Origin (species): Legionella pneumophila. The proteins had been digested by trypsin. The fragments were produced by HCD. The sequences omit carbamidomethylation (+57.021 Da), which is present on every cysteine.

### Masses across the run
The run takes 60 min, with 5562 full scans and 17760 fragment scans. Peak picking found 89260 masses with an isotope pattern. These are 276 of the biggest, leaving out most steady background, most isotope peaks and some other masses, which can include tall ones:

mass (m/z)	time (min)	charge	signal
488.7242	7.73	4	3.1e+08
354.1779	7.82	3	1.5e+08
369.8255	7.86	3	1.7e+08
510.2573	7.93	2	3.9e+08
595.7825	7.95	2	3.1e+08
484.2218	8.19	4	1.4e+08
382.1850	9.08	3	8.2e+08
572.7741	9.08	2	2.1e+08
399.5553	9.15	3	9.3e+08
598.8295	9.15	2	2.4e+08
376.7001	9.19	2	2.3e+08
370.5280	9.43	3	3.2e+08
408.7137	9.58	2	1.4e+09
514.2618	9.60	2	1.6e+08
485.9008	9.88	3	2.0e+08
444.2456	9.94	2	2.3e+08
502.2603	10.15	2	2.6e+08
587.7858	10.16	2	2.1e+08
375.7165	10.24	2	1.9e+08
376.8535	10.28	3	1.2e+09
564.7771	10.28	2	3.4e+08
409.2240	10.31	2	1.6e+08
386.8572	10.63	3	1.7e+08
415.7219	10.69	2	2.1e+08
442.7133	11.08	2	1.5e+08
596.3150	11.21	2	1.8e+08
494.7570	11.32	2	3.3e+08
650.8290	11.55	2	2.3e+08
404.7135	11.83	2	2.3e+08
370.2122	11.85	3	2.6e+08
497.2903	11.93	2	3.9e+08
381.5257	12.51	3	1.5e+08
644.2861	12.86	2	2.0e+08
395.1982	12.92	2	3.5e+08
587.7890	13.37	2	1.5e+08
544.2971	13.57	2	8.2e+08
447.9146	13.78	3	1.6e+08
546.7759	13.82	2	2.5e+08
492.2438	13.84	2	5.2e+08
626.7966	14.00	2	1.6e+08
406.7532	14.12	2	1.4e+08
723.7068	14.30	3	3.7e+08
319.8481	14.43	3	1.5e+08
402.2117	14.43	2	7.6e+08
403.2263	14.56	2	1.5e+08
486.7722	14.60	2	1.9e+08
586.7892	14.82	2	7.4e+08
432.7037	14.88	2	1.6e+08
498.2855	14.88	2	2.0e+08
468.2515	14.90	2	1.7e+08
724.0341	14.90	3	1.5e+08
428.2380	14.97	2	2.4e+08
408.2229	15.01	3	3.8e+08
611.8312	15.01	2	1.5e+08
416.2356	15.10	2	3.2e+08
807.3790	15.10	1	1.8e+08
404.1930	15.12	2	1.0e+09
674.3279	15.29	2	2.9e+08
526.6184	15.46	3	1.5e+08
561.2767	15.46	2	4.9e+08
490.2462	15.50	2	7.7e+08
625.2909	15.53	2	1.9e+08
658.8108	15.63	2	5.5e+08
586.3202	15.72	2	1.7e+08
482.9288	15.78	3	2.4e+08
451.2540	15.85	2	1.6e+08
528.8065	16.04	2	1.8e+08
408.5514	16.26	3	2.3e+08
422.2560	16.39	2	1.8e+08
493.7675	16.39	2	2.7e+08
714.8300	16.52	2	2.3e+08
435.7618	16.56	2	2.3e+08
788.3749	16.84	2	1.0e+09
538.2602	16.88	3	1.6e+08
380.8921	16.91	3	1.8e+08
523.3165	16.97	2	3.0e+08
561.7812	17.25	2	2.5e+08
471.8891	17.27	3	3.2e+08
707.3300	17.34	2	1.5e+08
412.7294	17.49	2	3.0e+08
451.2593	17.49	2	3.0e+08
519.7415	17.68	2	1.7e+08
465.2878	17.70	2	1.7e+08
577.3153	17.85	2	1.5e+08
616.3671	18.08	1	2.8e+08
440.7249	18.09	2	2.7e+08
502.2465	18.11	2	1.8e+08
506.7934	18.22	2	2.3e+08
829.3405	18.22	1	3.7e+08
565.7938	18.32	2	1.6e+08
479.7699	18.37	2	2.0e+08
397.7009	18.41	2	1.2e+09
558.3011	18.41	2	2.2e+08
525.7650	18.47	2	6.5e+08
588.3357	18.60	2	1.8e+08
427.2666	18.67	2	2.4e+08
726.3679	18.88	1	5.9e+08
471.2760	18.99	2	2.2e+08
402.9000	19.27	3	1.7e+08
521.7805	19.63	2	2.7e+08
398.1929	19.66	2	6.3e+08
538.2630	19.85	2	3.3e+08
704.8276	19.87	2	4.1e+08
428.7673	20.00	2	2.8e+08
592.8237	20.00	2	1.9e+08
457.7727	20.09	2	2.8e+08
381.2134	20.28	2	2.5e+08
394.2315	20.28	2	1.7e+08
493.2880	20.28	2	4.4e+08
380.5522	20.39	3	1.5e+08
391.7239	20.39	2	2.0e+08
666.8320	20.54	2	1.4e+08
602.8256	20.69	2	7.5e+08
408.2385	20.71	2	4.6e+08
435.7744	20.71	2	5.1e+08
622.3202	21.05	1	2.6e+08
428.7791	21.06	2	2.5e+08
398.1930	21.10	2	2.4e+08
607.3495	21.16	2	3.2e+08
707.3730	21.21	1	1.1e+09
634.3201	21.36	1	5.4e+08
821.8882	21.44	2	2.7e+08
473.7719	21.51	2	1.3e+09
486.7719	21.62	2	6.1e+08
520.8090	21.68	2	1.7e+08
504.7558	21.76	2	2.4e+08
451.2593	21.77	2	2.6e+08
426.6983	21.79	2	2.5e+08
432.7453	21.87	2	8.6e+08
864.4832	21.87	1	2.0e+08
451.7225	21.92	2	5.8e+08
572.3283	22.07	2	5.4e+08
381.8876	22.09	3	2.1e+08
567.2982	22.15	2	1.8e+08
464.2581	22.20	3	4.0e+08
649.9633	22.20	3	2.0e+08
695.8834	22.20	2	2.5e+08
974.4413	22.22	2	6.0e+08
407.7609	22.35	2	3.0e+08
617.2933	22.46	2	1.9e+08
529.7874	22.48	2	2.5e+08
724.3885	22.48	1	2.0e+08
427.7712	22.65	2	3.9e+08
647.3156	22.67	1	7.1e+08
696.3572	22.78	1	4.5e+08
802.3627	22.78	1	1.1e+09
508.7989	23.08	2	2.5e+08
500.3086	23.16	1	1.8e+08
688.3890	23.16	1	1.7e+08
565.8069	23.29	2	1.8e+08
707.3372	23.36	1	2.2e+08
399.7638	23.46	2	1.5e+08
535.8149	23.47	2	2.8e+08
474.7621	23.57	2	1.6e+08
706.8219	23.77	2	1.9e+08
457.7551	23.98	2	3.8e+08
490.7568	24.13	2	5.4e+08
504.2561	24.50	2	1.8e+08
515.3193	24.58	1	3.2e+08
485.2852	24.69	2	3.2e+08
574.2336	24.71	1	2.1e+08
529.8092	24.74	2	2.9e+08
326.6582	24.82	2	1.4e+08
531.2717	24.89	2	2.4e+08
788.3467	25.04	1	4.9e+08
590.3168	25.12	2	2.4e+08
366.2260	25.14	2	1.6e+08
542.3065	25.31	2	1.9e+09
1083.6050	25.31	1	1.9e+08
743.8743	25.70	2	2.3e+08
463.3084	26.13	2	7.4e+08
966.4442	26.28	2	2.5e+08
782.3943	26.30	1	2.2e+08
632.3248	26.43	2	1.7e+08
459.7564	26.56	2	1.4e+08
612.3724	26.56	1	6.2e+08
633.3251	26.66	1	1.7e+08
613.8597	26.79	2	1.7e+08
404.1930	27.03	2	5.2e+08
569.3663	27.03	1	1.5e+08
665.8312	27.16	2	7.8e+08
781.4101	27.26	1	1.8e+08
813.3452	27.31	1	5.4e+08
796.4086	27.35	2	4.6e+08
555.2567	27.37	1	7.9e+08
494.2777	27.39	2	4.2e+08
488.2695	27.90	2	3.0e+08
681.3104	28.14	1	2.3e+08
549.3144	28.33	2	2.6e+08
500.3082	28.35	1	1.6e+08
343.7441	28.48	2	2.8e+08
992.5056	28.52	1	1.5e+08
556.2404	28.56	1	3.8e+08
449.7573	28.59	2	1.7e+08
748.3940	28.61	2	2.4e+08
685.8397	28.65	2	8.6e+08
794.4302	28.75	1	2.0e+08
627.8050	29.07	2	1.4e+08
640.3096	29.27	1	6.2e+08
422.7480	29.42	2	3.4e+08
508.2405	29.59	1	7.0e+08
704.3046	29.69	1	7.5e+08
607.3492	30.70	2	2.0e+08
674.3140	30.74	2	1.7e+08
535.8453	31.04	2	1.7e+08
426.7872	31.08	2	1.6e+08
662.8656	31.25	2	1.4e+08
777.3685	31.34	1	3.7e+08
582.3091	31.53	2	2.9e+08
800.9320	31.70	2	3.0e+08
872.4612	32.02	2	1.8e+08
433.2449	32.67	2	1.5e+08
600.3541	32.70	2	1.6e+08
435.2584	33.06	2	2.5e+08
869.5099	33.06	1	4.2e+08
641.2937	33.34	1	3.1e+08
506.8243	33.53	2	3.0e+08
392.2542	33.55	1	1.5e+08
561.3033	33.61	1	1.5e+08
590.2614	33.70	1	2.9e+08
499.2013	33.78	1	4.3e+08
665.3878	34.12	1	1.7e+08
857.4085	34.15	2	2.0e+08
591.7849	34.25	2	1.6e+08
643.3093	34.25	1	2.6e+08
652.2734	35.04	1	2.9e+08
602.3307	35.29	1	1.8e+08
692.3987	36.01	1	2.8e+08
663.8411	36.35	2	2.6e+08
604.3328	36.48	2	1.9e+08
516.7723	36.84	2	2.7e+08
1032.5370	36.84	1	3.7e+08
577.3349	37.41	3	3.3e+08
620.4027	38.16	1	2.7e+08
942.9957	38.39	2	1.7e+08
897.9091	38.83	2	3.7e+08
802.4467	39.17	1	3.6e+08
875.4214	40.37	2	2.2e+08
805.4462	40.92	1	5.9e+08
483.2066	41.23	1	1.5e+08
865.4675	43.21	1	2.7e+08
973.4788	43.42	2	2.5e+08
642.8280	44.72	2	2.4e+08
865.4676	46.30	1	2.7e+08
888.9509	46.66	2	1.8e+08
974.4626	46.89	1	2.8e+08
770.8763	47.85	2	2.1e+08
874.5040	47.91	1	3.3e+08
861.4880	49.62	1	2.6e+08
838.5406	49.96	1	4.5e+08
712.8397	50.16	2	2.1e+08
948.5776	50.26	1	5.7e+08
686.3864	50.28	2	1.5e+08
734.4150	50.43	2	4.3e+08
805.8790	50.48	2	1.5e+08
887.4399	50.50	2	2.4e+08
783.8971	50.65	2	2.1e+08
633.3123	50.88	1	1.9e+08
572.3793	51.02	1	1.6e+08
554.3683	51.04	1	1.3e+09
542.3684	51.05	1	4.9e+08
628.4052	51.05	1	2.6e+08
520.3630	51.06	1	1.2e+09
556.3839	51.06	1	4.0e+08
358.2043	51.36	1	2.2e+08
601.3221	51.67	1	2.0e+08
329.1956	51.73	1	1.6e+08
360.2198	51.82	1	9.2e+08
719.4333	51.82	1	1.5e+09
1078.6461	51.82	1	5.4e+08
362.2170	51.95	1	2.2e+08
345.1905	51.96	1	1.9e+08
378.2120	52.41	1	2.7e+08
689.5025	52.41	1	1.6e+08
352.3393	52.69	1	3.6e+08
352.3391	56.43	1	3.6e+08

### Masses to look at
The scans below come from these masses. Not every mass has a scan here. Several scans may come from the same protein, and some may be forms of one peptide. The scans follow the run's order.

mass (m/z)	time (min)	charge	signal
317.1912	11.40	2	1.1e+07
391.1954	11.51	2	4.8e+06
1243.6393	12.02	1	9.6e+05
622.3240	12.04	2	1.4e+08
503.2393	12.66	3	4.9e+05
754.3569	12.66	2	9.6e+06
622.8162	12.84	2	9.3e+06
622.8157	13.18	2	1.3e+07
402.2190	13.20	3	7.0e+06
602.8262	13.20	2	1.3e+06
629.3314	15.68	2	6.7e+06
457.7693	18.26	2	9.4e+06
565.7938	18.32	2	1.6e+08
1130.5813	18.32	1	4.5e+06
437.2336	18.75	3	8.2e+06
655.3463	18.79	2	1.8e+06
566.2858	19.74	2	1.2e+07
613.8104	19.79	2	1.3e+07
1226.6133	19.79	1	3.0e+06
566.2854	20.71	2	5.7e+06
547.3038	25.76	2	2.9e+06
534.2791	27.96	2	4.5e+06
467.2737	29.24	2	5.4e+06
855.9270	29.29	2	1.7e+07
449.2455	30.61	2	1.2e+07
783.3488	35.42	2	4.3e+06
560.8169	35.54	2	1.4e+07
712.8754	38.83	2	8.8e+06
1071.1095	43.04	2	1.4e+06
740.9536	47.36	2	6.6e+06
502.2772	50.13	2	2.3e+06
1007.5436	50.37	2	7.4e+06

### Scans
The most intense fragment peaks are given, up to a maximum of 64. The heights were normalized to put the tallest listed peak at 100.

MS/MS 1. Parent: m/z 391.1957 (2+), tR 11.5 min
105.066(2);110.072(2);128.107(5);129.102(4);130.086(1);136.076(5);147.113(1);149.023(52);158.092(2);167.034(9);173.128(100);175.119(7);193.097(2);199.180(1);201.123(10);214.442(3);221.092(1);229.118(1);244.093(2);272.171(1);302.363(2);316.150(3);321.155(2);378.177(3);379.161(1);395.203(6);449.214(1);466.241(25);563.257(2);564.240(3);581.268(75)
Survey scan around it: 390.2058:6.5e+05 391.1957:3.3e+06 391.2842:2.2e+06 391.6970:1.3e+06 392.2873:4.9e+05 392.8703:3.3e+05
Top hit: SIDAGYR
P(correct): 0.95
Source protein: Porin family protein (JBJ86_06135, A0AAN5PIP3)
Interpreted peaks: 136.076 -> imm(Y); 158.092 -> y1-NH3; 173.128 -> a2; 175.119 -> y1; 193.097 -> internal GY-CO; 201.123 -> b2; 221.092 -> internal GY; 229.118 -> internal ID; 244.093 -> internal DAG; 316.150 -> b3; 321.155 -> y2-NH3; 378.177 -> y3-NH3; 395.203 -> y3; 449.214 -> y4-NH3; 466.241 -> y4; 563.257 -> y5-H2O; 564.240 -> y5-NH3; 581.268 -> y5

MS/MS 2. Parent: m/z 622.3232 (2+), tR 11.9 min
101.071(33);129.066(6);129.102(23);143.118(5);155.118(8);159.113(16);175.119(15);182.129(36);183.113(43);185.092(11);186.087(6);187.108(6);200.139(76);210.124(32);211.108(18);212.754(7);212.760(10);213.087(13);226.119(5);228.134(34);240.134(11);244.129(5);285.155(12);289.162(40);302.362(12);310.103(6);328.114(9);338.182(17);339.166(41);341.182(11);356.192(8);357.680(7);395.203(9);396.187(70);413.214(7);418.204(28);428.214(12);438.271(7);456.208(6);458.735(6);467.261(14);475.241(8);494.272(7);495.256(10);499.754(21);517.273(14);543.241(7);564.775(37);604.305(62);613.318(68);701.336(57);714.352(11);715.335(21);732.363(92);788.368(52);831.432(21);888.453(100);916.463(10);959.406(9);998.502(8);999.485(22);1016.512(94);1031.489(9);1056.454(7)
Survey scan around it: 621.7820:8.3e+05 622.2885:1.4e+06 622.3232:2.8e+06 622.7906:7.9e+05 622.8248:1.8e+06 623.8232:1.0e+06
Top hit: QVQGVQSVENR
P(correct): 0.99
Source protein: BON domain-containing protein (I8Y58_002270, A0A128Y4Q3)
Interpreted peaks: 101.071 -> a1; 159.113 -> internal SV-CO; 175.119 -> y1; 186.087 -> internal QG; 187.108 -> internal SV; 200.139 -> a2; 210.124 -> b2-H2O; 211.108 -> b2-NH3; 228.134 -> b2; 285.155 -> internal VQG; 289.162 -> y2; 338.182 -> b3-H2O; 339.166 -> b3-NH3; 356.192 -> b3; 357.680 -> y6-H2O^2; 395.203 -> b4-H2O; 396.187 -> b4-NH3; 413.214 -> b4; 418.204 -> y3; 494.272 -> b5-H2O; 495.256 -> b5-NH3; 499.754 -> y9-H2O^2; 517.273 -> y4; 604.305 -> y5; 613.318 -> prec-H2O^2; 714.352 -> y6-H2O; 715.335 -> y6-NH3; 732.363 -> y6; 831.432 -> y7; 888.453 -> y8; 998.502 -> y9-H2O; 999.485 -> y9-NH3; 1016.512 -> y9

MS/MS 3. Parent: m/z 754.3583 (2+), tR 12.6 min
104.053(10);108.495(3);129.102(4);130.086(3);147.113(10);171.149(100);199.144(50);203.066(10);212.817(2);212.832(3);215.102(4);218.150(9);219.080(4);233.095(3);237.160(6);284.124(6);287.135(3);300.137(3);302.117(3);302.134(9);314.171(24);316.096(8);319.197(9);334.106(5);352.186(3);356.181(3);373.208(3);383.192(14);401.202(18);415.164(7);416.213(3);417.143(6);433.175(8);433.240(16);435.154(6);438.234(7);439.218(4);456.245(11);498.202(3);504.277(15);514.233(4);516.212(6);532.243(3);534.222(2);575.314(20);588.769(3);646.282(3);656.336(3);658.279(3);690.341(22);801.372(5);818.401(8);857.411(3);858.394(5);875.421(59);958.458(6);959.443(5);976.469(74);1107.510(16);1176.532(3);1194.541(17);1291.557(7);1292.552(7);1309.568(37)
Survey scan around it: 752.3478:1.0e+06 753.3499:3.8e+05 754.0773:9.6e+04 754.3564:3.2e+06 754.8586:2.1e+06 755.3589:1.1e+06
Top hit: VVDSMTGQDAANTAK
P(correct): 0.99
Source protein: Signal recognition particle protein (ffh, Q5ZYH2)
Interpreted peaks: 104.053 -> imm(M); 129.102 -> y1-H2O; 130.086 -> y1-NH3; 147.113 -> y1; 171.149 -> a2; 199.144 -> b2; 203.066 -> internal DS; 215.102 -> internal VD; 218.150 -> y2; 219.080 -> internal SM; 233.095 -> internal MT; 284.124 -> internal VDS-H2O; 287.135 -> internal TGQ; 302.134 -> internal VDS; 314.171 -> b3; 316.096 -> internal DSM-H2O; 319.197 -> y3; 334.106 -> internal DSM; 373.208 -> a4; 383.192 -> b4-H2O; 401.202 -> b4; 416.213 -> y4-NH3; 433.175 -> internal VDSM; 433.240 -> y4; 435.154 -> internal DSMT; 504.277 -> y5; 514.233 -> b5-H2O; 532.243 -> b5; 575.314 -> y6; 588.769 -> y12-H2O^2; 646.282 -> y13-H2O^2; 690.341 -> y7; 801.372 -> y8-NH3; 818.401 -> y8; 857.411 -> y9-H2O; 858.394 -> y9-NH3; 875.421 -> y9; 958.458 -> y10-H2O; 959.443 -> y10-NH3; 976.469 -> y10; 1107.510 -> y11; 1176.532 -> y12-H2O; 1194.541 -> y12; 1291.557 -> y13-H2O; 1292.552 -> y13-NH3; 1309.568 -> y13

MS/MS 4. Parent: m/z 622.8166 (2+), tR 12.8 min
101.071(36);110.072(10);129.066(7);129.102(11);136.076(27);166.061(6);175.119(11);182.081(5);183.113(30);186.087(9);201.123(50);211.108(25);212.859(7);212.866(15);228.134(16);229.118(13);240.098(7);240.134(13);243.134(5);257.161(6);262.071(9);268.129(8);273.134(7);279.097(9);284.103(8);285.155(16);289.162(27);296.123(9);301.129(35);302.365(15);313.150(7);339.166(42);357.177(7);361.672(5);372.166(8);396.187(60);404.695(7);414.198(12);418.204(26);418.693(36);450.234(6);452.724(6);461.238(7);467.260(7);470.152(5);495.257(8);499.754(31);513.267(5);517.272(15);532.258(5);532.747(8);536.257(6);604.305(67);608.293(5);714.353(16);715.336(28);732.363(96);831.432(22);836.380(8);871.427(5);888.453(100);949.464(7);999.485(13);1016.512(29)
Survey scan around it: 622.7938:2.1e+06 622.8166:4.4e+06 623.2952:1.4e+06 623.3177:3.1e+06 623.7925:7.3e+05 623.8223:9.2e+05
Compared with scan 2, the neutral mass is about 0.99 Da heavier. Shared peaks include that scan's y2, y3, y4, y5, y6, y7, y8 and y9. Moved by the same mass: that scan's b2 to 229.118, b3 to 357.177, b4 to 414.198.
Top hit: Q[+0.9840]VQGVQSVENR
P(correct): 0.99
Source protein: BON domain-containing protein (I8Y58_002270, A0A128Y4Q3)
Interpreted peaks: 101.071 -> imm(Q); 175.119 -> y1; 186.087 -> internal QG; 201.123 -> a2; 211.108 -> b2-H2O; 228.134 -> internal VQ; 229.118 -> b2; 285.155 -> internal VQG; 289.162 -> y2; 339.166 -> b3-H2O; 357.177 -> b3; 396.187 -> b4-H2O; 414.198 -> b4; 418.204 -> y3; 495.257 -> b5-H2O; 499.754 -> y9-H2O^2; 513.267 -> b5; 517.272 -> y4; 604.305 -> y5; 714.353 -> y6-H2O; 715.336 -> y6-NH3; 732.363 -> y6; 831.432 -> y7; 871.427 -> y8-NH3; 888.453 -> y8; 999.485 -> y9-NH3; 1016.512 -> y9

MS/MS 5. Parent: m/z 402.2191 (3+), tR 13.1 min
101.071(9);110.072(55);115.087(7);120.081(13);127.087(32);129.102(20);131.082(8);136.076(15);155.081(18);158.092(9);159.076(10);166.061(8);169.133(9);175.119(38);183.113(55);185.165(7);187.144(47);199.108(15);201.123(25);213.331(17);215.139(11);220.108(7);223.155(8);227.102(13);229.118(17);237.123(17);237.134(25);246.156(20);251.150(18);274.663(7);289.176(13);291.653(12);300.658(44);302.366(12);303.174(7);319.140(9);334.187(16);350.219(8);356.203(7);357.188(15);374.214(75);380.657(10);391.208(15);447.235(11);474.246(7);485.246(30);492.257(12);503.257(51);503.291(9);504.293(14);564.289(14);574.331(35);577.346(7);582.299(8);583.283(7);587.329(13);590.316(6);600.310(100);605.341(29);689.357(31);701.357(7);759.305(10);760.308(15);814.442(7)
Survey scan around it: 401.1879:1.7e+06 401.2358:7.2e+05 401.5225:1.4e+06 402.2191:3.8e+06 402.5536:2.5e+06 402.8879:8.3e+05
Top hit: GPVHLTPEQAR
P(correct): 0.99
Source protein: Chemiosmotic efflux system protein B-like protein (ceaB, Q8RNQ7)
Interpreted peaks: 101.071 -> imm(Q); 110.072 -> imm(H); 127.087 -> a2; 155.081 -> b2; 158.092 -> y1-NH3; 175.119 -> y1; 187.144 -> internal LT-CO; 199.108 -> internal TP; 215.139 -> internal LT; 223.155 -> internal HL-CO; 227.102 -> internal PE; 237.134 -> internal VH; 246.156 -> y2; 251.150 -> internal HL; 291.653 -> y5-H2O^2; 300.658 -> y5^2; 303.174 -> b6^2; 334.187 -> internal PVH; 350.219 -> internal VHL; 356.203 -> y3-H2O; 357.188 -> y3-NH3; 374.214 -> y3; 391.208 -> b4; 485.246 -> y4-H2O; 503.257 -> y4; 504.293 -> b5; 577.346 -> a6; 582.299 -> y5-H2O; 583.283 -> y5-NH3; 587.329 -> b6-H2O; 600.310 -> y5; 605.341 -> b6; 701.357 -> y6; 814.442 -> y7

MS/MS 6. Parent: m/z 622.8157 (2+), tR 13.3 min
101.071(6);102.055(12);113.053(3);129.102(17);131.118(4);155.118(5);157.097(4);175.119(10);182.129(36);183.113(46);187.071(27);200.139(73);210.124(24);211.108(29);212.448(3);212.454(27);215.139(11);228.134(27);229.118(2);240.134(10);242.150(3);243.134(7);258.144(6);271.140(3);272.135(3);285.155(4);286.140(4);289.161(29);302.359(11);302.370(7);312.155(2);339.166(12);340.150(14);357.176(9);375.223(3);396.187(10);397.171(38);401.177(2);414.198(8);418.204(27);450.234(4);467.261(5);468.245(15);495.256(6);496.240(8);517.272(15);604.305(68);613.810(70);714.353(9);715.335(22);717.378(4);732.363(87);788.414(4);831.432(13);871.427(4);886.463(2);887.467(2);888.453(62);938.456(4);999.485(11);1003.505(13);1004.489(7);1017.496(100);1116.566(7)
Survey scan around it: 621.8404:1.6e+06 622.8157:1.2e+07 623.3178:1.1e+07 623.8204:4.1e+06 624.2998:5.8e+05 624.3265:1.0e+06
Same precursor as scan 4. A modification may sit on another residue here, which would move the fragments between the two sites. Recurring here: scan 4's y1, y2, y3, y4, y5, y6, y7 and y8.
Top hit: QVQ[+0.9840]GVQSVENR
P(correct): 0.99
Source protein: BON domain-containing protein (I8Y58_002270, A0A128Y4Q3)
Interpreted peaks: 101.071 -> a1; 102.055 -> imm(E); 129.102 -> internal GV-CO; 157.097 -> internal GV; 175.119 -> y1; 187.071 -> internal Q[+0.9840]G; 200.139 -> a2; 210.124 -> b2-H2O; 211.108 -> b2-NH3; 228.134 -> b2; 229.118 -> internal VQ[+0.9840]; 272.135 -> y2-NH3; 285.155 -> internal GVQ; 286.140 -> internal VQ[+0.9840]G; 289.161 -> y2; 339.166 -> b3-H2O; 340.150 -> b3-NH3; 357.176 -> b3; 396.187 -> b4-H2O; 397.171 -> b4-NH3; 401.177 -> y3-NH3; 414.198 -> b4; 418.204 -> y3; 495.256 -> b5-H2O; 496.240 -> b5-NH3; 517.272 -> y4; 604.305 -> y5; 613.810 -> prec-H2O^2; 714.353 -> y6-H2O; 715.335 -> y6-NH3; 732.363 -> y6; 831.432 -> y7; 871.427 -> y8-NH3; 888.453 -> y8; 938.456 -> b9-H2O; 999.485 -> y9-H2O; 1017.496 -> y9; 1116.566 -> y10

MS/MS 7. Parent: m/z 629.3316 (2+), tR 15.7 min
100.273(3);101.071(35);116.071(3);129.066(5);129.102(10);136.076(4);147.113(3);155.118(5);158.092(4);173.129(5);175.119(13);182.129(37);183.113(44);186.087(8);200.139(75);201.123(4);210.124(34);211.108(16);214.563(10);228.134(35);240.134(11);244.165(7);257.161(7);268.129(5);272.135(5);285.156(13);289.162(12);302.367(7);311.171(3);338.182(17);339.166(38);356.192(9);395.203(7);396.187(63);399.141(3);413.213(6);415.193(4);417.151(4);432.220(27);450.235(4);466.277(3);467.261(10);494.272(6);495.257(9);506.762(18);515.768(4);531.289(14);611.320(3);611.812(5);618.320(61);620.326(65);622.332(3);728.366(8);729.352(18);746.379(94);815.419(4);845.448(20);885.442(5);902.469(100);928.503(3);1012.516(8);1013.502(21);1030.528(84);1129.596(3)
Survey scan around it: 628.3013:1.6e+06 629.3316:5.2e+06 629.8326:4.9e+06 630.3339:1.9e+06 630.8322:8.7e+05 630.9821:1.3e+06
Relative to scan 2, this peptide measures about 14.02 Da heavier. Shared peaks include scan 2's b2, b3, b4, y1 and y2. Shifted by that mass: that scan's y3 to 432.220, y4 to 531.289, y5 to 618.320, y6 to 746.379, y7 to 845.448.
Top hit: QVQGVQSVE[+14.0157]NR
P(correct): 0.90
Source protein: BON domain-containing protein (I8Y58_002270, A0A128Y4Q3)
Interpreted peaks: 101.071 -> a1; 158.092 -> y1-NH3; 175.119 -> y1; 186.087 -> internal QG; 200.139 -> a2; 210.124 -> b2-H2O; 211.108 -> b2-NH3; 228.134 -> b2; 272.135 -> y2-NH3; 285.156 -> internal VQG; 289.162 -> y2; 338.182 -> b3-H2O; 339.166 -> b3-NH3; 356.192 -> b3; 395.203 -> b4-H2O; 396.187 -> b4-NH3; 413.213 -> b4; 415.193 -> y3-NH3; 432.220 -> y3; 494.272 -> b5-H2O; 495.257 -> b5-NH3; 506.762 -> y9-H2O^2; 515.768 -> y9^2; 531.289 -> y4; 618.320 -> y5; 620.326 -> prec-H2O^2; 622.332 -> b6-H2O; 728.366 -> y6-H2O; 729.352 -> y6-NH3; 746.379 -> y6; 845.448 -> y7; 885.442 -> y8-NH3; 902.469 -> y8; 1012.516 -> y9-H2O; 1013.502 -> y9-NH3; 1030.528 -> y9; 1129.596 -> y10

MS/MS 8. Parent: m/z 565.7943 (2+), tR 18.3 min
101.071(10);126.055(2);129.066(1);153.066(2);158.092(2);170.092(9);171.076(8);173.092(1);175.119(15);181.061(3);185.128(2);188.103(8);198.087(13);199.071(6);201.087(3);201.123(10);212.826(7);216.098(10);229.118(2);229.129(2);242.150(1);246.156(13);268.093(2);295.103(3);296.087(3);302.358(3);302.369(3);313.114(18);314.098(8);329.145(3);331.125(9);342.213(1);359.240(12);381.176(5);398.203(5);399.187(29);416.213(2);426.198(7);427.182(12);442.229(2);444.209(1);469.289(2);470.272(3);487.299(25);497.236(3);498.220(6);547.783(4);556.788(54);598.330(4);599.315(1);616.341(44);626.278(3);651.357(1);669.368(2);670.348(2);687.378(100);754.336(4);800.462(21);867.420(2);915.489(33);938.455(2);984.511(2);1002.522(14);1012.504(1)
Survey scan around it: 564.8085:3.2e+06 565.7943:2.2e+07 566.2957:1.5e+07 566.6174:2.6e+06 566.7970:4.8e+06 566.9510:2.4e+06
Top hit: QSDIAEQIAR
P(correct): 0.99
Source protein: BON domain-containing protein (I8Y58_002270, A0A128Y4Q3)
Interpreted peaks: 101.071 -> a1; 158.092 -> y1-NH3; 173.092 -> internal AE-CO; 175.119 -> y1; 185.128 -> internal IA; 188.103 -> a2; 198.087 -> b2-H2O; 199.071 -> b2-NH3; 201.087 -> internal AE; 201.123 -> internal DI-CO; 216.098 -> b2; 229.118 -> internal DI; 229.129 -> y2-NH3; 242.150 -> internal QI; 246.156 -> y2; 313.114 -> b3-H2O; 314.098 -> b3-NH3; 329.145 -> internal AEQ; 331.125 -> b3; 342.213 -> y3-NH3; 359.240 -> y3; 416.213 -> a4; 426.198 -> b4-H2O; 427.182 -> b4-NH3; 442.229 -> internal IAEQ; 444.209 -> b4; 469.289 -> y4-H2O; 470.272 -> y4-NH3; 487.299 -> y4; 497.236 -> b5-H2O; 498.220 -> b5-NH3; 556.788 -> prec-H2O^2; 598.330 -> y5-H2O; 599.315 -> y5-NH3; 616.341 -> y5; 626.278 -> b6-H2O; 669.368 -> y6-H2O; 670.348 -> y6-NH3; 687.378 -> y6; 754.336 -> b7-H2O; 800.462 -> y7; 867.420 -> b8-H2O; 915.489 -> y8; 938.455 -> b9-H2O; 984.511 -> y9-H2O; 1002.522 -> y9

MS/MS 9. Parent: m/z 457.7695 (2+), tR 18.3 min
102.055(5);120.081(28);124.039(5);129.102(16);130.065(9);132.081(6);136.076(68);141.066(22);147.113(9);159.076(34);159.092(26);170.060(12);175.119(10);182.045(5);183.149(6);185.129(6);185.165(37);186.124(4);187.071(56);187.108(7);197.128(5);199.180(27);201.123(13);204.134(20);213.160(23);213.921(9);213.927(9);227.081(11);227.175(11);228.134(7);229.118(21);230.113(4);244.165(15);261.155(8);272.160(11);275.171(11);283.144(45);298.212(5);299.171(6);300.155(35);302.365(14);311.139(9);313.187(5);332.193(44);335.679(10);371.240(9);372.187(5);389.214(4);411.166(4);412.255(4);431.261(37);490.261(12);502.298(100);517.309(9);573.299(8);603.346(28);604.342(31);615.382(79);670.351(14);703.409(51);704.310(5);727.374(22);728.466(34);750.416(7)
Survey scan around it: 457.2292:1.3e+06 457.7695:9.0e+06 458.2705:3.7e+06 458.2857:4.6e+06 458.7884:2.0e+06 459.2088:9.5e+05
Top hit: GEIIAVGAGK
P(correct): 0.99
Source protein: Co-chaperonin GroES (groES, P26879)
Interpreted peaks: 102.055 -> imm(E); 129.102 -> y1-H2O; 147.113 -> y1; 159.076 -> a2; 186.124 -> y2-H2O; 187.071 -> b2; 187.108 -> y2-NH3; 204.134 -> y2; 228.134 -> internal AVG; 272.160 -> a3; 275.171 -> y3; 298.212 -> internal IIA; 299.171 -> internal AVGA; 300.155 -> b3; 332.193 -> y4; 431.261 -> y5; 502.298 -> y6; 615.382 -> y7; 728.466 -> y8; 750.416 -> b9-H2O

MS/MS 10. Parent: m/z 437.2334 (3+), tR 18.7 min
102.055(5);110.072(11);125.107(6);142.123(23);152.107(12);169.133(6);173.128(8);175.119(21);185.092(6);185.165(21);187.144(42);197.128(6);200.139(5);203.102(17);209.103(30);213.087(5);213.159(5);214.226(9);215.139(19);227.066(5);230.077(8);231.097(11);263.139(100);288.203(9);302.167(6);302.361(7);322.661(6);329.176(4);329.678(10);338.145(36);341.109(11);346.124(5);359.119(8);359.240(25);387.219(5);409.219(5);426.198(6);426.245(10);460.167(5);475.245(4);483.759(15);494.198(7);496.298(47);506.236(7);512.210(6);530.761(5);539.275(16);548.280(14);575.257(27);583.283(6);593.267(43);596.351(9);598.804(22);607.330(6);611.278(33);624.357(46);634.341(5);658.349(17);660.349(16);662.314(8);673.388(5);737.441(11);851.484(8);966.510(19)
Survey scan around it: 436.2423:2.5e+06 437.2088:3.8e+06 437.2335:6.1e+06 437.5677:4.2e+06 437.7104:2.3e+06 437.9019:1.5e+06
Top hit: LTEDNIQHALR
P(correct): 0.99
Source protein: Signal recognition particle protein (ffh, Q5ZYH2)
Interpreted peaks: 102.055 -> imm(E); 110.072 -> imm(H); 175.119 -> y1; 187.144 -> a2; 197.128 -> b2-H2O; 215.139 -> b2; 288.203 -> y2; 341.109 -> internal EDN-H2O; 346.124 -> internal TED; 359.119 -> internal EDN; 359.240 -> y3; 426.245 -> y7^2; 460.167 -> internal TEDN; 475.245 -> y8-NH3^2; 483.759 -> y8^2; 496.298 -> y4; 539.275 -> y9-H2O^2; 548.280 -> y9^2; 598.804 -> y10^2; 607.330 -> y5-NH3; 624.357 -> y5; 737.441 -> y6; 851.484 -> y7; 966.510 -> y8

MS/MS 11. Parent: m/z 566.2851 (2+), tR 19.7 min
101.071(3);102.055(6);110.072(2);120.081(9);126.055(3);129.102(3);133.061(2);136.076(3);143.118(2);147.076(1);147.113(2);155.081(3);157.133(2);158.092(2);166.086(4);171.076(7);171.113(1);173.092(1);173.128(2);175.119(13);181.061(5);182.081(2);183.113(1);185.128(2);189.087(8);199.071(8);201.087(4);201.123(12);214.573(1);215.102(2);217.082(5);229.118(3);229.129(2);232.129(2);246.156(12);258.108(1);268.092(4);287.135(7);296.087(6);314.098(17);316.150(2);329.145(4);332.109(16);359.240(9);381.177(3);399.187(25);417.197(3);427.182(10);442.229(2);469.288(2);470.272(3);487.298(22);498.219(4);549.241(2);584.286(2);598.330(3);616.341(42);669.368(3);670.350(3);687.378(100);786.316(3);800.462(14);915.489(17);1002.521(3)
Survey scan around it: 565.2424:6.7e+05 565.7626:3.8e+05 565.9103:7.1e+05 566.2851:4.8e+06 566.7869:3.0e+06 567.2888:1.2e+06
Compared with scan 8, the neutral mass is about 0.98 Da heavier. Recurring here: scan 8's y2, y3, y4, y5, y6, y7, y8 and y9. Shifted by that mass: scan 8's b2 to 217.082, b3 to 332.109.
Top hit: Q[+0.9840]SDIAEQIAR
P(correct): 0.99
Source protein: BON domain-containing protein (I8Y58_002270, A0A128Y4Q3)
Interpreted peaks: 101.071 -> imm(Q); 102.055 -> a1; 157.133 -> internal IA-CO; 158.092 -> y1-NH3; 173.092 -> internal AE-CO; 175.119 -> y1; 185.128 -> internal IA; 189.087 -> a2; 199.071 -> b2-H2O; 201.087 -> internal AE; 201.123 -> internal DI-CO; 217.082 -> b2; 229.118 -> internal DI; 229.129 -> y2-NH3; 246.156 -> y2; 258.108 -> internal EQ; 314.098 -> b3-H2O; 316.150 -> internal SDI; 329.145 -> internal AEQ; 332.109 -> b3; 359.240 -> y3; 427.182 -> b4-H2O; 442.229 -> internal IAEQ; 469.288 -> y4-H2O; 470.272 -> y4-NH3; 487.298 -> y4; 498.219 -> b5-H2O; 598.330 -> y5-H2O; 616.341 -> y5; 669.368 -> y6-H2O; 670.350 -> y6-NH3; 687.378 -> y6; 800.462 -> y7; 915.489 -> y8; 1002.521 -> y9

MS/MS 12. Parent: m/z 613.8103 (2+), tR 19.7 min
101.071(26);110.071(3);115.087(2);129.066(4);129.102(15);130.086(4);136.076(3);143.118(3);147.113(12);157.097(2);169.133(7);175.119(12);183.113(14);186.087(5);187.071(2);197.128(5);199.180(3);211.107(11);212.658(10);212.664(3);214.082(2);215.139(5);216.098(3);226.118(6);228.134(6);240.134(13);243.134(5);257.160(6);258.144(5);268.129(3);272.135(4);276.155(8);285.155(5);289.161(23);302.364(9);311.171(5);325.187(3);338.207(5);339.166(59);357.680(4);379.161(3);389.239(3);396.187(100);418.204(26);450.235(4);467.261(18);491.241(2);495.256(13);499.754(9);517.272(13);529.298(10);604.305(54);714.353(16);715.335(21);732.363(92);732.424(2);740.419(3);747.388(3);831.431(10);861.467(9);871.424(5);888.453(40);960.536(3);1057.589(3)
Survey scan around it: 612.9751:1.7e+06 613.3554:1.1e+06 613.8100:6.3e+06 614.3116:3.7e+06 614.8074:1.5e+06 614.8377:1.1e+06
Compared with scan 2, this peptide measures about 17.03 Da lighter. Shared peaks include scan 2's y1, y2, y3, y4, y5, y6, y7 and y8. Shifted by that mass: that scan's b2 to 211.107, b3 to 339.166, b4 to 396.187.
Top hit: [-17.0265]-QVQGVQSVENR
P(correct): 0.99
Source protein: BON domain-containing protein (I8Y58_002270, A0A128Y4Q3)
Interpreted peaks: 101.071 -> imm(Q); 129.102 -> internal GV-CO; 157.097 -> internal GV; 175.119 -> y1; 183.113 -> a2; 186.087 -> internal QG; 211.107 -> b2; 216.098 -> internal QS; 228.134 -> internal VQ; 272.135 -> y2-NH3; 285.155 -> internal VQG; 289.161 -> y2; 311.171 -> a3; 339.166 -> b3; 357.680 -> y6-H2O^2; 379.161 -> b4-NH3; 396.187 -> b4; 418.204 -> y3; 467.261 -> a5; 495.256 -> b5; 499.754 -> y9-H2O^2; 517.272 -> y4; 604.305 -> y5; 714.353 -> y6-H2O; 715.335 -> y6-NH3; 732.363 -> y6; 831.431 -> y7; 871.424 -> y8-NH3; 888.453 -> y8

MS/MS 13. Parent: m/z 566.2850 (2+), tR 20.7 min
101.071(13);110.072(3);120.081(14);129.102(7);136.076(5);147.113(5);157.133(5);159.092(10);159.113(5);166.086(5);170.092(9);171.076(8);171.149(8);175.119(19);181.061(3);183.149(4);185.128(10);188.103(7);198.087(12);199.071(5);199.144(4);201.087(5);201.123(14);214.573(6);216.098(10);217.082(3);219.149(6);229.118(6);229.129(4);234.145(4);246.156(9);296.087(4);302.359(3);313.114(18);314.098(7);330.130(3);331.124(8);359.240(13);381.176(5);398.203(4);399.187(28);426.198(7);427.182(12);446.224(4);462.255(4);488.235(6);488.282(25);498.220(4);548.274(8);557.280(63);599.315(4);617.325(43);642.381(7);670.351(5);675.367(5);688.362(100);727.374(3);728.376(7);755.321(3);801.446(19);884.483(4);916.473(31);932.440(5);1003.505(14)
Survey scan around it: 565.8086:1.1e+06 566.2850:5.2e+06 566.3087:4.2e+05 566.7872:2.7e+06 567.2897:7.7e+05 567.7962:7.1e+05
The same precursor as scan 11. A modification may sit on another residue here, which would move the fragments between the two sites. Shared peaks include that scan's y1, y2 and y3.
Top hit: QSDIAEQ[+0.9840]IAR
P(correct): 0.99
Source protein: BON domain-containing protein (I8Y58_002270, A0A128Y4Q3)
Interpreted peaks: 101.071 -> a1; 157.133 -> internal IA-CO; 175.119 -> y1; 185.128 -> internal IA; 188.103 -> a2; 198.087 -> b2-H2O; 199.071 -> b2-NH3; 201.087 -> internal AE; 201.123 -> internal DI-CO; 216.098 -> b2; 229.118 -> internal DI; 229.129 -> y2-NH3; 246.156 -> y2; 313.114 -> b3-H2O; 314.098 -> b3-NH3; 330.130 -> internal AEQ[+0.9840]; 331.124 -> b3; 359.240 -> y3; 426.198 -> b4-H2O; 427.182 -> b4-NH3; 488.282 -> y4; 498.220 -> b5-NH3; 557.280 -> prec-H2O^2; 599.315 -> y5-H2O; 617.325 -> y5; 670.351 -> y6-H2O; 688.362 -> y6; 755.321 -> b7-H2O; 801.446 -> y7; 916.473 -> y8; 1003.505 -> y9

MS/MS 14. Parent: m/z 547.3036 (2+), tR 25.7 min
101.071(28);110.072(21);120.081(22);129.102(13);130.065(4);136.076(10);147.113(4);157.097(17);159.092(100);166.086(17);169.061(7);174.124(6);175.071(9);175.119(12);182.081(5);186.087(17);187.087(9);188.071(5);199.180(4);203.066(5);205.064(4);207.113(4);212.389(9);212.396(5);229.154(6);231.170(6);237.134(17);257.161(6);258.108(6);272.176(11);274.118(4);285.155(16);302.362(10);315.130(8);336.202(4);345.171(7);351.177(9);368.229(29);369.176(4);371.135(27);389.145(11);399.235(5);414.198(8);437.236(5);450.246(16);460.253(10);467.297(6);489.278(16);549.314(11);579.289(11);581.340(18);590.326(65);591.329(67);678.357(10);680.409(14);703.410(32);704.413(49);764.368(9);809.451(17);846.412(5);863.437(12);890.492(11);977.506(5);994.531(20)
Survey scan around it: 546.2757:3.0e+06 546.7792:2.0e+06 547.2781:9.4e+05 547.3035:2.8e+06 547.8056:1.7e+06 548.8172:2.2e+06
Top hit: VGQEVNVHVL
P(correct): 0.99
Source protein: Chemiosmotic efflux system protein B-like protein (ceaB, Q8RNQ7)
Interpreted peaks: 101.071 -> imm(Q); 110.072 -> imm(H); 129.102 -> a2; 157.097 -> b2; 231.170 -> y2; 257.161 -> a3; 285.155 -> b3; 315.130 -> internal GQE; 336.202 -> internal VHV; 351.177 -> internal NVH; 368.229 -> y3; 414.198 -> b4; 450.246 -> internal VNVH; 460.253 -> y8-H2O^2; 467.297 -> y4; 581.340 -> y5; 680.409 -> y6; 809.451 -> y7; 846.412 -> b8-NH3; 863.437 -> b8; 977.506 -> y9-NH3; 994.531 -> y9

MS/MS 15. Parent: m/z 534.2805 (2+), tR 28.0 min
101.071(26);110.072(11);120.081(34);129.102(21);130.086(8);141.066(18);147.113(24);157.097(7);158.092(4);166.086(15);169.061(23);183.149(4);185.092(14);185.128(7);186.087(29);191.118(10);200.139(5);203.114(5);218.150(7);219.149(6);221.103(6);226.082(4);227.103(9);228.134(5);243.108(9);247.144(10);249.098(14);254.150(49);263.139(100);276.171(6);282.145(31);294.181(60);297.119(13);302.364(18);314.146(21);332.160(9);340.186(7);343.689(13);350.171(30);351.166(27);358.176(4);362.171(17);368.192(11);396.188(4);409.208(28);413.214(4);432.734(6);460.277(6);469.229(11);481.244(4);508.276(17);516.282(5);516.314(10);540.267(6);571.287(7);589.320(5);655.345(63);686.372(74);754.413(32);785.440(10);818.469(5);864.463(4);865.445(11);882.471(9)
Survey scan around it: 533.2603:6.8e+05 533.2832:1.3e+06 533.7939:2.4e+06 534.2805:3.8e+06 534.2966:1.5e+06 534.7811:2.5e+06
Top hit: ANQVFVDFK
P(correct): 0.99
Source protein: Porin family protein (JBJ86_06135, A0AAN5PIP3)
Interpreted peaks: 101.071 -> imm(Q); 120.081 -> imm(F); 129.102 -> y1-H2O; 130.086 -> y1-NH3; 147.113 -> y1; 158.092 -> a2; 169.061 -> b2-NH3; 186.087 -> b2; 276.171 -> y2-H2O; 294.181 -> y2; 297.119 -> b3-NH3; 314.146 -> b3; 362.171 -> internal FVD; 396.188 -> b4-NH3; 409.208 -> y3; 413.214 -> b4; 432.734 -> y7-H2O^2; 508.276 -> y4; 655.345 -> y5; 754.413 -> y6; 864.463 -> y7-H2O; 865.445 -> y7-NH3; 882.471 -> y7

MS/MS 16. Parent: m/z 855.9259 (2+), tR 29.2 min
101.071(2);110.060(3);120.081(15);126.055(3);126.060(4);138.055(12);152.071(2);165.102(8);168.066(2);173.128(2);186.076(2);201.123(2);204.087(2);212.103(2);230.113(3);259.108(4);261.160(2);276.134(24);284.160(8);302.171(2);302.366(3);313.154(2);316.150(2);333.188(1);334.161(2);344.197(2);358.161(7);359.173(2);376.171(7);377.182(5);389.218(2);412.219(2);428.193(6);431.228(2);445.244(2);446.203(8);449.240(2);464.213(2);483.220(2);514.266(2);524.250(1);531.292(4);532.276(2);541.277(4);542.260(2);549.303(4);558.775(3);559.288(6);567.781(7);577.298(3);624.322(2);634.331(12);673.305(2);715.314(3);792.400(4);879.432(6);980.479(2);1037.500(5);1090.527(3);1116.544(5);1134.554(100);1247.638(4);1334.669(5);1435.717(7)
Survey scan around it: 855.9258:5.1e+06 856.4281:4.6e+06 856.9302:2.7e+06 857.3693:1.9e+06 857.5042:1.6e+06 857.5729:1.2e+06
Top hit: FQTSLPGTSGTPGFTGR
P(correct): 0.99
Source protein: Porin family protein (JBJ86_06135, A0AAN5PIP3)
Interpreted peaks: 101.071 -> imm(Q); 120.081 -> imm(F); 173.128 -> internal SL-CO; 201.123 -> internal SL; 212.103 -> internal QT-H2O; 230.113 -> internal QT; 259.108 -> b2-NH3; 276.134 -> b2; 284.160 -> internal TSL-H2O; 302.171 -> internal TSL; 333.188 -> y3; 359.173 -> b3-H2O; 377.182 -> b3; 446.203 -> b4-H2O; 464.213 -> b4; 549.303 -> a5; 558.775 -> y12-H2O^2; 559.288 -> b5-H2O; 567.781 -> y12^2; 577.298 -> b5; 624.322 -> y13^2; 634.331 -> y6; 792.400 -> y8; 879.432 -> y9; 980.479 -> y10; 1037.500 -> y11; 1116.544 -> y12-H2O; 1134.554 -> y12; 1247.638 -> y13; 1334.669 -> y14; 1435.717 -> y15

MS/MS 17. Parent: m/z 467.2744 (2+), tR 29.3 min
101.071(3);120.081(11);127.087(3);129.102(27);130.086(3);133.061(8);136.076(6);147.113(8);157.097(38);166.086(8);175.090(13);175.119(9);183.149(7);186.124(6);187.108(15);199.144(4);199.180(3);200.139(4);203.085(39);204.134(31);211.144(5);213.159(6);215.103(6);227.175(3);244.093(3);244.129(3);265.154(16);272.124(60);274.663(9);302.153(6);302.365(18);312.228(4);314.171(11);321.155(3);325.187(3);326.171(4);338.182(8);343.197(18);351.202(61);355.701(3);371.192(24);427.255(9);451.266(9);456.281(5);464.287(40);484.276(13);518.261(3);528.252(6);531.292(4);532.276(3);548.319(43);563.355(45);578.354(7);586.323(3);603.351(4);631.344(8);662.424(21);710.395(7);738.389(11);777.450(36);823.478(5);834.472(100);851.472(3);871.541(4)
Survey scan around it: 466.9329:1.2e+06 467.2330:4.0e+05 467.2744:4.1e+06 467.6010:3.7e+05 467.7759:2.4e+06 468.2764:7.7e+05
Top hit: VGDVVLFGK
P(correct): 0.99
Source protein: Co-chaperonin GroES (groES, P26879)
Interpreted peaks: 120.081 -> imm(F); 129.102 -> a2; 130.086 -> y1-NH3; 147.113 -> y1; 157.097 -> b2; 186.124 -> y2-H2O; 187.108 -> y2-NH3; 199.144 -> internal VV; 204.134 -> y2; 213.159 -> internal VL; 215.103 -> internal DV; 244.129 -> a3; 272.124 -> b3; 312.228 -> internal VVL; 314.171 -> internal DVV; 343.197 -> a4; 351.202 -> y3; 371.192 -> b4; 427.255 -> internal DVVL; 464.287 -> y4; 563.355 -> y5; 662.424 -> y6; 777.450 -> y7; 834.472 -> y8

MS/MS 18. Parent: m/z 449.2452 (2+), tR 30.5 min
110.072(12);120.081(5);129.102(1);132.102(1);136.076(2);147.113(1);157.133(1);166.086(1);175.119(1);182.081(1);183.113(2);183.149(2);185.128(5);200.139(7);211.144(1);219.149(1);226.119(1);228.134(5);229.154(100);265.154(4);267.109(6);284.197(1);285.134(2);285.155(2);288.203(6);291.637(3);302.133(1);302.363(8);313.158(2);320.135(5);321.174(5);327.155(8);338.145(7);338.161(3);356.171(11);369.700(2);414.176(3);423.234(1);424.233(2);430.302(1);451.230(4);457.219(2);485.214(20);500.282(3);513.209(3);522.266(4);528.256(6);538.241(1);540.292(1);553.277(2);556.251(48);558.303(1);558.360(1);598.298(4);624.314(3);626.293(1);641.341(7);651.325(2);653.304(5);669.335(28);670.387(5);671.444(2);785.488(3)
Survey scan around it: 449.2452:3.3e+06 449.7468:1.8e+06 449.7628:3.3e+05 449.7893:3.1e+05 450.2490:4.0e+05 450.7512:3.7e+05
Top hit: AFHEALPL
P(correct): 0.98
Source protein: Signal recognition particle protein (ffh, Q5ZYH2)
Interpreted peaks: 110.072 -> imm(H); 120.081 -> imm(F); 132.102 -> y1; 157.133 -> internal AL-CO; 185.128 -> internal AL; 211.144 -> y2-H2O; 229.154 -> y2; 267.109 -> internal HE; 285.134 -> internal FH; 320.135 -> internal HEA-H2O; 338.145 -> internal HEA; 338.161 -> b3-H2O; 356.171 -> b3; 414.176 -> internal FHE; 451.230 -> internal HEAL; 457.219 -> a4; 485.214 -> b4; 528.256 -> a5; 538.241 -> b5-H2O; 556.251 -> b5; 641.341 -> a6; 651.325 -> b6-H2O; 669.335 -> b6

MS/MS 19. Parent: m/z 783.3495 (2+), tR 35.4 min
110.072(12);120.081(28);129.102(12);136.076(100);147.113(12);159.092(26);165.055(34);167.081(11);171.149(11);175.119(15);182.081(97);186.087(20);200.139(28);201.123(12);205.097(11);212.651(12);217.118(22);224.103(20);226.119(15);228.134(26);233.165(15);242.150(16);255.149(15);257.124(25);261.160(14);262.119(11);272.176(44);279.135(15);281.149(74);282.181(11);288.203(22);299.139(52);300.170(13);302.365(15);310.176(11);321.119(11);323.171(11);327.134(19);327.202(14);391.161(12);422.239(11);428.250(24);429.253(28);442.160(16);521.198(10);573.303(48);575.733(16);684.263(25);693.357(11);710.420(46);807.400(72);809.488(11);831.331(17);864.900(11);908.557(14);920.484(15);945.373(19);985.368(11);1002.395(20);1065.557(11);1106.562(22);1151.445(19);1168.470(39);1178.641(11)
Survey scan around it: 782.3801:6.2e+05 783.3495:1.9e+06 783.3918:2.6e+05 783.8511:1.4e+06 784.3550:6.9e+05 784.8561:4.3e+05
Top hit: YYDGGQFNGPSVVY
P(correct): 0.99
Source protein: Porin family protein (JBJ86_06135, A0AAN5PIP3)
Interpreted peaks: 120.081 -> imm(F); 136.076 -> imm(Y); 182.081 -> y1; 281.149 -> y2; 299.139 -> a2; 327.134 -> b2; 442.160 -> b3; 684.263 -> b6; 831.331 -> b7; 945.373 -> b8; 985.368 -> b9-NH3; 1002.395 -> b9; 1168.470 -> b11-H2O

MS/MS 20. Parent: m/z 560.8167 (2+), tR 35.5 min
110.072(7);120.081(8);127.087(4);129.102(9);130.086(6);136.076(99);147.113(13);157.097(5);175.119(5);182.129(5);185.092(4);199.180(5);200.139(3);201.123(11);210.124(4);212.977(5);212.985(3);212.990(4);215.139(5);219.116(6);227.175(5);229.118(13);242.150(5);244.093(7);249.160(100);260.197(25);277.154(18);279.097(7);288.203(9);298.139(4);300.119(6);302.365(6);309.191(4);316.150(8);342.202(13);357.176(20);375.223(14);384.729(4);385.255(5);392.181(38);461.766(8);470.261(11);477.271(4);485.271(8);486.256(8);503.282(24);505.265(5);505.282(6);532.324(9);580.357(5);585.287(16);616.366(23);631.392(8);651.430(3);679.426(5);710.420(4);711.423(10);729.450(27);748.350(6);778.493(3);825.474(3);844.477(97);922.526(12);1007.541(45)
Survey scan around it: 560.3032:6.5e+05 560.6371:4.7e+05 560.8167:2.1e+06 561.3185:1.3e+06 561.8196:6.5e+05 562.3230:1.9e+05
Top hit: IYDLIQDIK
P(correct): 0.99
Source protein: O-antigen biosynthesis protein (C3928_04780, A0A2S6F1P0)
Interpreted peaks: 129.102 -> y1-H2O; 130.086 -> y1-NH3; 136.076 -> imm(Y); 147.113 -> y1; 199.180 -> internal LI-CO; 201.123 -> internal DL-CO; 227.175 -> internal LI; 229.118 -> internal DL; 242.150 -> internal IQ; 244.093 -> internal QD; 249.160 -> a2; 260.197 -> y2; 277.154 -> b2; 279.097 -> internal YD; 342.202 -> internal DLI; 357.176 -> internal IQD; 375.223 -> y3; 392.181 -> b3; 470.261 -> internal DLIQ; 477.271 -> a4; 485.271 -> y4-H2O; 486.256 -> y4-NH3; 503.282 -> y4; 505.265 -> b4; 616.366 -> y5; 729.450 -> y6; 844.477 -> y7; 1007.541 -> y8

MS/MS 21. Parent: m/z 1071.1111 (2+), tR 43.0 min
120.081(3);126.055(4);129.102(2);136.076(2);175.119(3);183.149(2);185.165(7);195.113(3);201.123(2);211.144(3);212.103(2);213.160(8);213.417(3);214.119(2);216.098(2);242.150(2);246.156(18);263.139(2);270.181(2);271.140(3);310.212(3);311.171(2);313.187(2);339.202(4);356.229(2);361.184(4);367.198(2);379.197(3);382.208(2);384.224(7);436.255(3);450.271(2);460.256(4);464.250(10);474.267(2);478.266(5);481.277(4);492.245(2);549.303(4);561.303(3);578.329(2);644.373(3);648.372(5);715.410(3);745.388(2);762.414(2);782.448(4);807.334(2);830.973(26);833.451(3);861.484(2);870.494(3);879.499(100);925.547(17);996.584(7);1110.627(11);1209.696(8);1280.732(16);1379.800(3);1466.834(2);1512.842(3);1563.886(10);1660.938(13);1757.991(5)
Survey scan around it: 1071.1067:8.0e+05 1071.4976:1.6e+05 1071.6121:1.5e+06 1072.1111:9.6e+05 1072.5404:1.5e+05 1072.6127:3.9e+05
Top hit: LVGNPPPSVAVNAPIAGIIDAR
P(correct): 0.99
Source protein: Chemiosmotic efflux system protein B-like protein (ceaB, Q8RNQ7)
Interpreted peaks: 175.119 -> y1; 183.149 -> internal PI-CO; 185.165 -> a2; 195.113 -> internal PP; 211.144 -> internal PI; 212.103 -> internal NP; 213.160 -> b2; 214.119 -> internal VN; 242.150 -> internal IAG; 246.156 -> y2; 270.181 -> b3; 271.140 -> internal VGN; 339.202 -> internal PIAG; 356.229 -> a4; 361.184 -> y3; 367.198 -> b4-NH3; 379.197 -> internal PPPS; 382.208 -> internal VNAP; 384.224 -> b4; 464.250 -> b5-NH3; 474.267 -> y4; 478.266 -> internal PPPSV; 481.277 -> b5; 549.303 -> internal PPPSVA; 561.303 -> b6-NH3; 578.329 -> b6; 644.373 -> y6; 715.410 -> y7; 745.388 -> b8-NH3; 762.414 -> b8; 782.448 -> y16^2; 830.973 -> y17^2; 861.484 -> b9; 870.494 -> y18-H2O^2; 879.499 -> y18^2; 925.547 -> y9; 996.584 -> y10; 1110.627 -> y11; 1209.696 -> y12; 1280.732 -> y13; 1379.800 -> y14; 1466.834 -> y15; 1563.886 -> y16; 1660.938 -> y17; 1757.991 -> y18

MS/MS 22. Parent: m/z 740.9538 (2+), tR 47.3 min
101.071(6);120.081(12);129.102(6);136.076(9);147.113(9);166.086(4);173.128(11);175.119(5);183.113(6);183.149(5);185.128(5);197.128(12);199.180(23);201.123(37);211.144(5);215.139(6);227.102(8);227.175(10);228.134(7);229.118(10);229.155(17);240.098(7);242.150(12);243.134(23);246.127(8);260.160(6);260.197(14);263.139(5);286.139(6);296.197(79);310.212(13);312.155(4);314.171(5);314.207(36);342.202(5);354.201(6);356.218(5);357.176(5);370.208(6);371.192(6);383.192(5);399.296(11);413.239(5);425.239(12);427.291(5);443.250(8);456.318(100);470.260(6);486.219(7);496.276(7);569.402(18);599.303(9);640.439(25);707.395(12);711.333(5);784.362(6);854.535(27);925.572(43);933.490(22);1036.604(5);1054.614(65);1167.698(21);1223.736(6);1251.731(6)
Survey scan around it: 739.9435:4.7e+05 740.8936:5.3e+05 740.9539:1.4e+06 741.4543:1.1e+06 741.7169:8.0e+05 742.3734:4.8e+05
Top hit: LSLIEADVALPVIK
P(correct): 0.99
Source protein: Signal recognition particle protein (ffh, Q5ZYH2)
Interpreted peaks: 129.102 -> y1-H2O; 147.113 -> y1; 173.128 -> a2; 183.113 -> b2-H2O; 183.149 -> internal LP-CO; 185.128 -> internal AL; 197.128 -> internal PV; 199.180 -> internal LI-CO; 201.123 -> b2; 211.144 -> internal LP; 215.139 -> internal IE-CO; 227.175 -> internal LI; 243.134 -> internal IE; 260.197 -> y2; 286.139 -> internal ADV; 296.197 -> b3-H2O; 310.212 -> internal LPV; 314.171 -> internal IEA; 314.207 -> b3; 356.218 -> internal LIE; 357.176 -> internal ADVA; 399.296 -> a4; 427.291 -> b4; 443.250 -> internal SLIE; 456.318 -> y4; 569.402 -> y5; 640.439 -> y6; 854.535 -> y8; 925.572 -> y9; 1036.604 -> y10-H2O; 1054.614 -> y10; 1167.698 -> y11

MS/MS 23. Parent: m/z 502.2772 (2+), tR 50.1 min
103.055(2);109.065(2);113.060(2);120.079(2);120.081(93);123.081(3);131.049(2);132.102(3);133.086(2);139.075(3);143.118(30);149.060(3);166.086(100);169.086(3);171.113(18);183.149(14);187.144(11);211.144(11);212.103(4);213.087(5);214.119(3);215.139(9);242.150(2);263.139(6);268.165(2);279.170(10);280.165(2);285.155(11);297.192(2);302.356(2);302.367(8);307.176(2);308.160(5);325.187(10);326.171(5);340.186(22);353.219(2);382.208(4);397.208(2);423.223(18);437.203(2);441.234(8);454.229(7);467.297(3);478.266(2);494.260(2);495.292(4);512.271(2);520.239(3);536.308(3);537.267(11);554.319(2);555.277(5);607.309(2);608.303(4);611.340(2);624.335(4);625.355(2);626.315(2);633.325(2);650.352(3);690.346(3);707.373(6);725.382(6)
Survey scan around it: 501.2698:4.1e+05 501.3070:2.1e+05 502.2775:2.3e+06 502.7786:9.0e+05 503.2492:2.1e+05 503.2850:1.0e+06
Top hit: AVNPIETLF
P(correct): 0.99
Source protein: Signal recognition particle protein (ffh, Q5ZYH2)
Interpreted peaks: 120.081 -> imm(F); 143.118 -> a2; 166.086 -> y1; 171.113 -> b2; 183.149 -> internal PI-CO; 187.144 -> internal TL-CO; 211.144 -> internal PI; 212.103 -> internal NP; 214.119 -> internal VN; 215.139 -> internal TL; 279.170 -> y2; 285.155 -> b3; 325.187 -> internal NPI; 340.186 -> internal PIE; 382.208 -> b4; 441.234 -> internal PIET; 454.229 -> internal NPIE; 467.297 -> a5; 478.266 -> b5-NH3; 495.292 -> b5; 554.319 -> internal PIETL; 607.309 -> b6-NH3; 624.335 -> b6; 707.373 -> b7-H2O; 725.382 -> b7

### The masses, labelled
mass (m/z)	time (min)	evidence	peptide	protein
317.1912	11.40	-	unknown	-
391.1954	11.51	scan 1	SIDAGYR	Porin family protein (A0AAN5PIP3)
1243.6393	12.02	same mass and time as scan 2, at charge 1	QVQGVQSVENR	BON domain-containing protein (A0A128Y4Q3)
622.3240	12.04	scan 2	QVQGVQSVENR	BON domain-containing protein (A0A128Y4Q3)
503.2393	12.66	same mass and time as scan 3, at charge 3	VVDSMTGQDAANTAK	ffh
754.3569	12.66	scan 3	VVDSMTGQDAANTAK	ffh
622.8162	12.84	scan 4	Q[+0.9840]VQGVQSVENR	BON domain-containing protein (A0A128Y4Q3)
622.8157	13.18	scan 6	QVQ[+0.9840]GVQSVENR	BON domain-containing protein (A0A128Y4Q3)
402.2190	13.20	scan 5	GPVHLTPEQAR	ceaB
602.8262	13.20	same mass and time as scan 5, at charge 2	GPVHLTPEQAR	ceaB
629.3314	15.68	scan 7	QVQGVQSVE[+14.0157]NR	BON domain-containing protein (A0A128Y4Q3)
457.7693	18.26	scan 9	GEIIAVGAGK	groES
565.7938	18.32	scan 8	QSDIAEQIAR	BON domain-containing protein (A0A128Y4Q3)
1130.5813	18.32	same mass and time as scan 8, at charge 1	QSDIAEQIAR	BON domain-containing protein (A0A128Y4Q3)
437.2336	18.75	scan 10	LTEDNIQHALR	ffh
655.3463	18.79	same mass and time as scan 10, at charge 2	LTEDNIQHALR	ffh
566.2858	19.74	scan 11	Q[+0.9840]SDIAEQIAR	BON domain-containing protein (A0A128Y4Q3)
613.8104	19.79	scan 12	[-17.0265]-QVQGVQSVENR	BON domain-containing protein (A0A128Y4Q3)
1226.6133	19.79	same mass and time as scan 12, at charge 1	[-17.0265]-QVQGVQSVENR	BON domain-containing protein (A0A128Y4Q3)
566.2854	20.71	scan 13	QSDIAEQ[+0.9840]IAR	BON domain-containing protein (A0A128Y4Q3)
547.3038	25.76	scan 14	VGQEVNVHVL	ceaB
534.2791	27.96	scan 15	ANQVFVDFK	Porin family protein (A0AAN5PIP3)
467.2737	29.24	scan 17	VGDVVLFGK	groES
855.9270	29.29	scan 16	FQTSLPGTSGTPGFTGR	Porin family protein (A0AAN5PIP3)
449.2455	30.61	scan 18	AFHEALPL	ffh
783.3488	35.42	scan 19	YYDGGQFNGPSVVY	Porin family protein (A0AAN5PIP3)
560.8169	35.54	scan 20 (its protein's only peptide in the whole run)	IYDLIQDIK	O-antigen biosynthesis protein (A0A2S6F1P0) (rests on one peptide)
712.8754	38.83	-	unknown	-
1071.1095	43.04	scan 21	LVGNPPPSVAVNAPIAGIIDAR	ceaB
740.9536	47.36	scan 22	LSLIEADVALPVIK	ffh
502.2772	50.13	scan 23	AVNPIETLF	ffh
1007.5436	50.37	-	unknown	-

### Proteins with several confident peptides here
- Scans 1, 15, 16 and 19: 4 peptides of Porin family protein (JBJ86_06135, A0AAN5PIP3). These scans cover residues 102-118, 215-235 and 253-261 of its 264 residues.
- Scans 2, 4, 6, 7, 8, 11, 12 and 13: 2 peptides of BON domain-containing protein (I8Y58_002270, A0A128Y4Q3). These scans cover residues 78-98 of its 103 residues.
- Scans 3, 10, 18, 22 and 23: 5 peptides of Signal recognition particle protein (ffh, Q5ZYH2). These scans cover residues 22-32, 36-49 and 211-242 of its 458 residues.
- Scans 5, 14 and 21: 3 peptides of Chemiosmotic efflux system protein B-like protein (ceaB, Q8RNQ7). These scans cover residues 42-52, 118-139 and 178-187 of its 322 residues.
- Scans 9 and 17: 2 peptides of Co-chaperonin GroES (groES, P26879). These scans cover residues 38-47 and 61-69 of its 96 residues.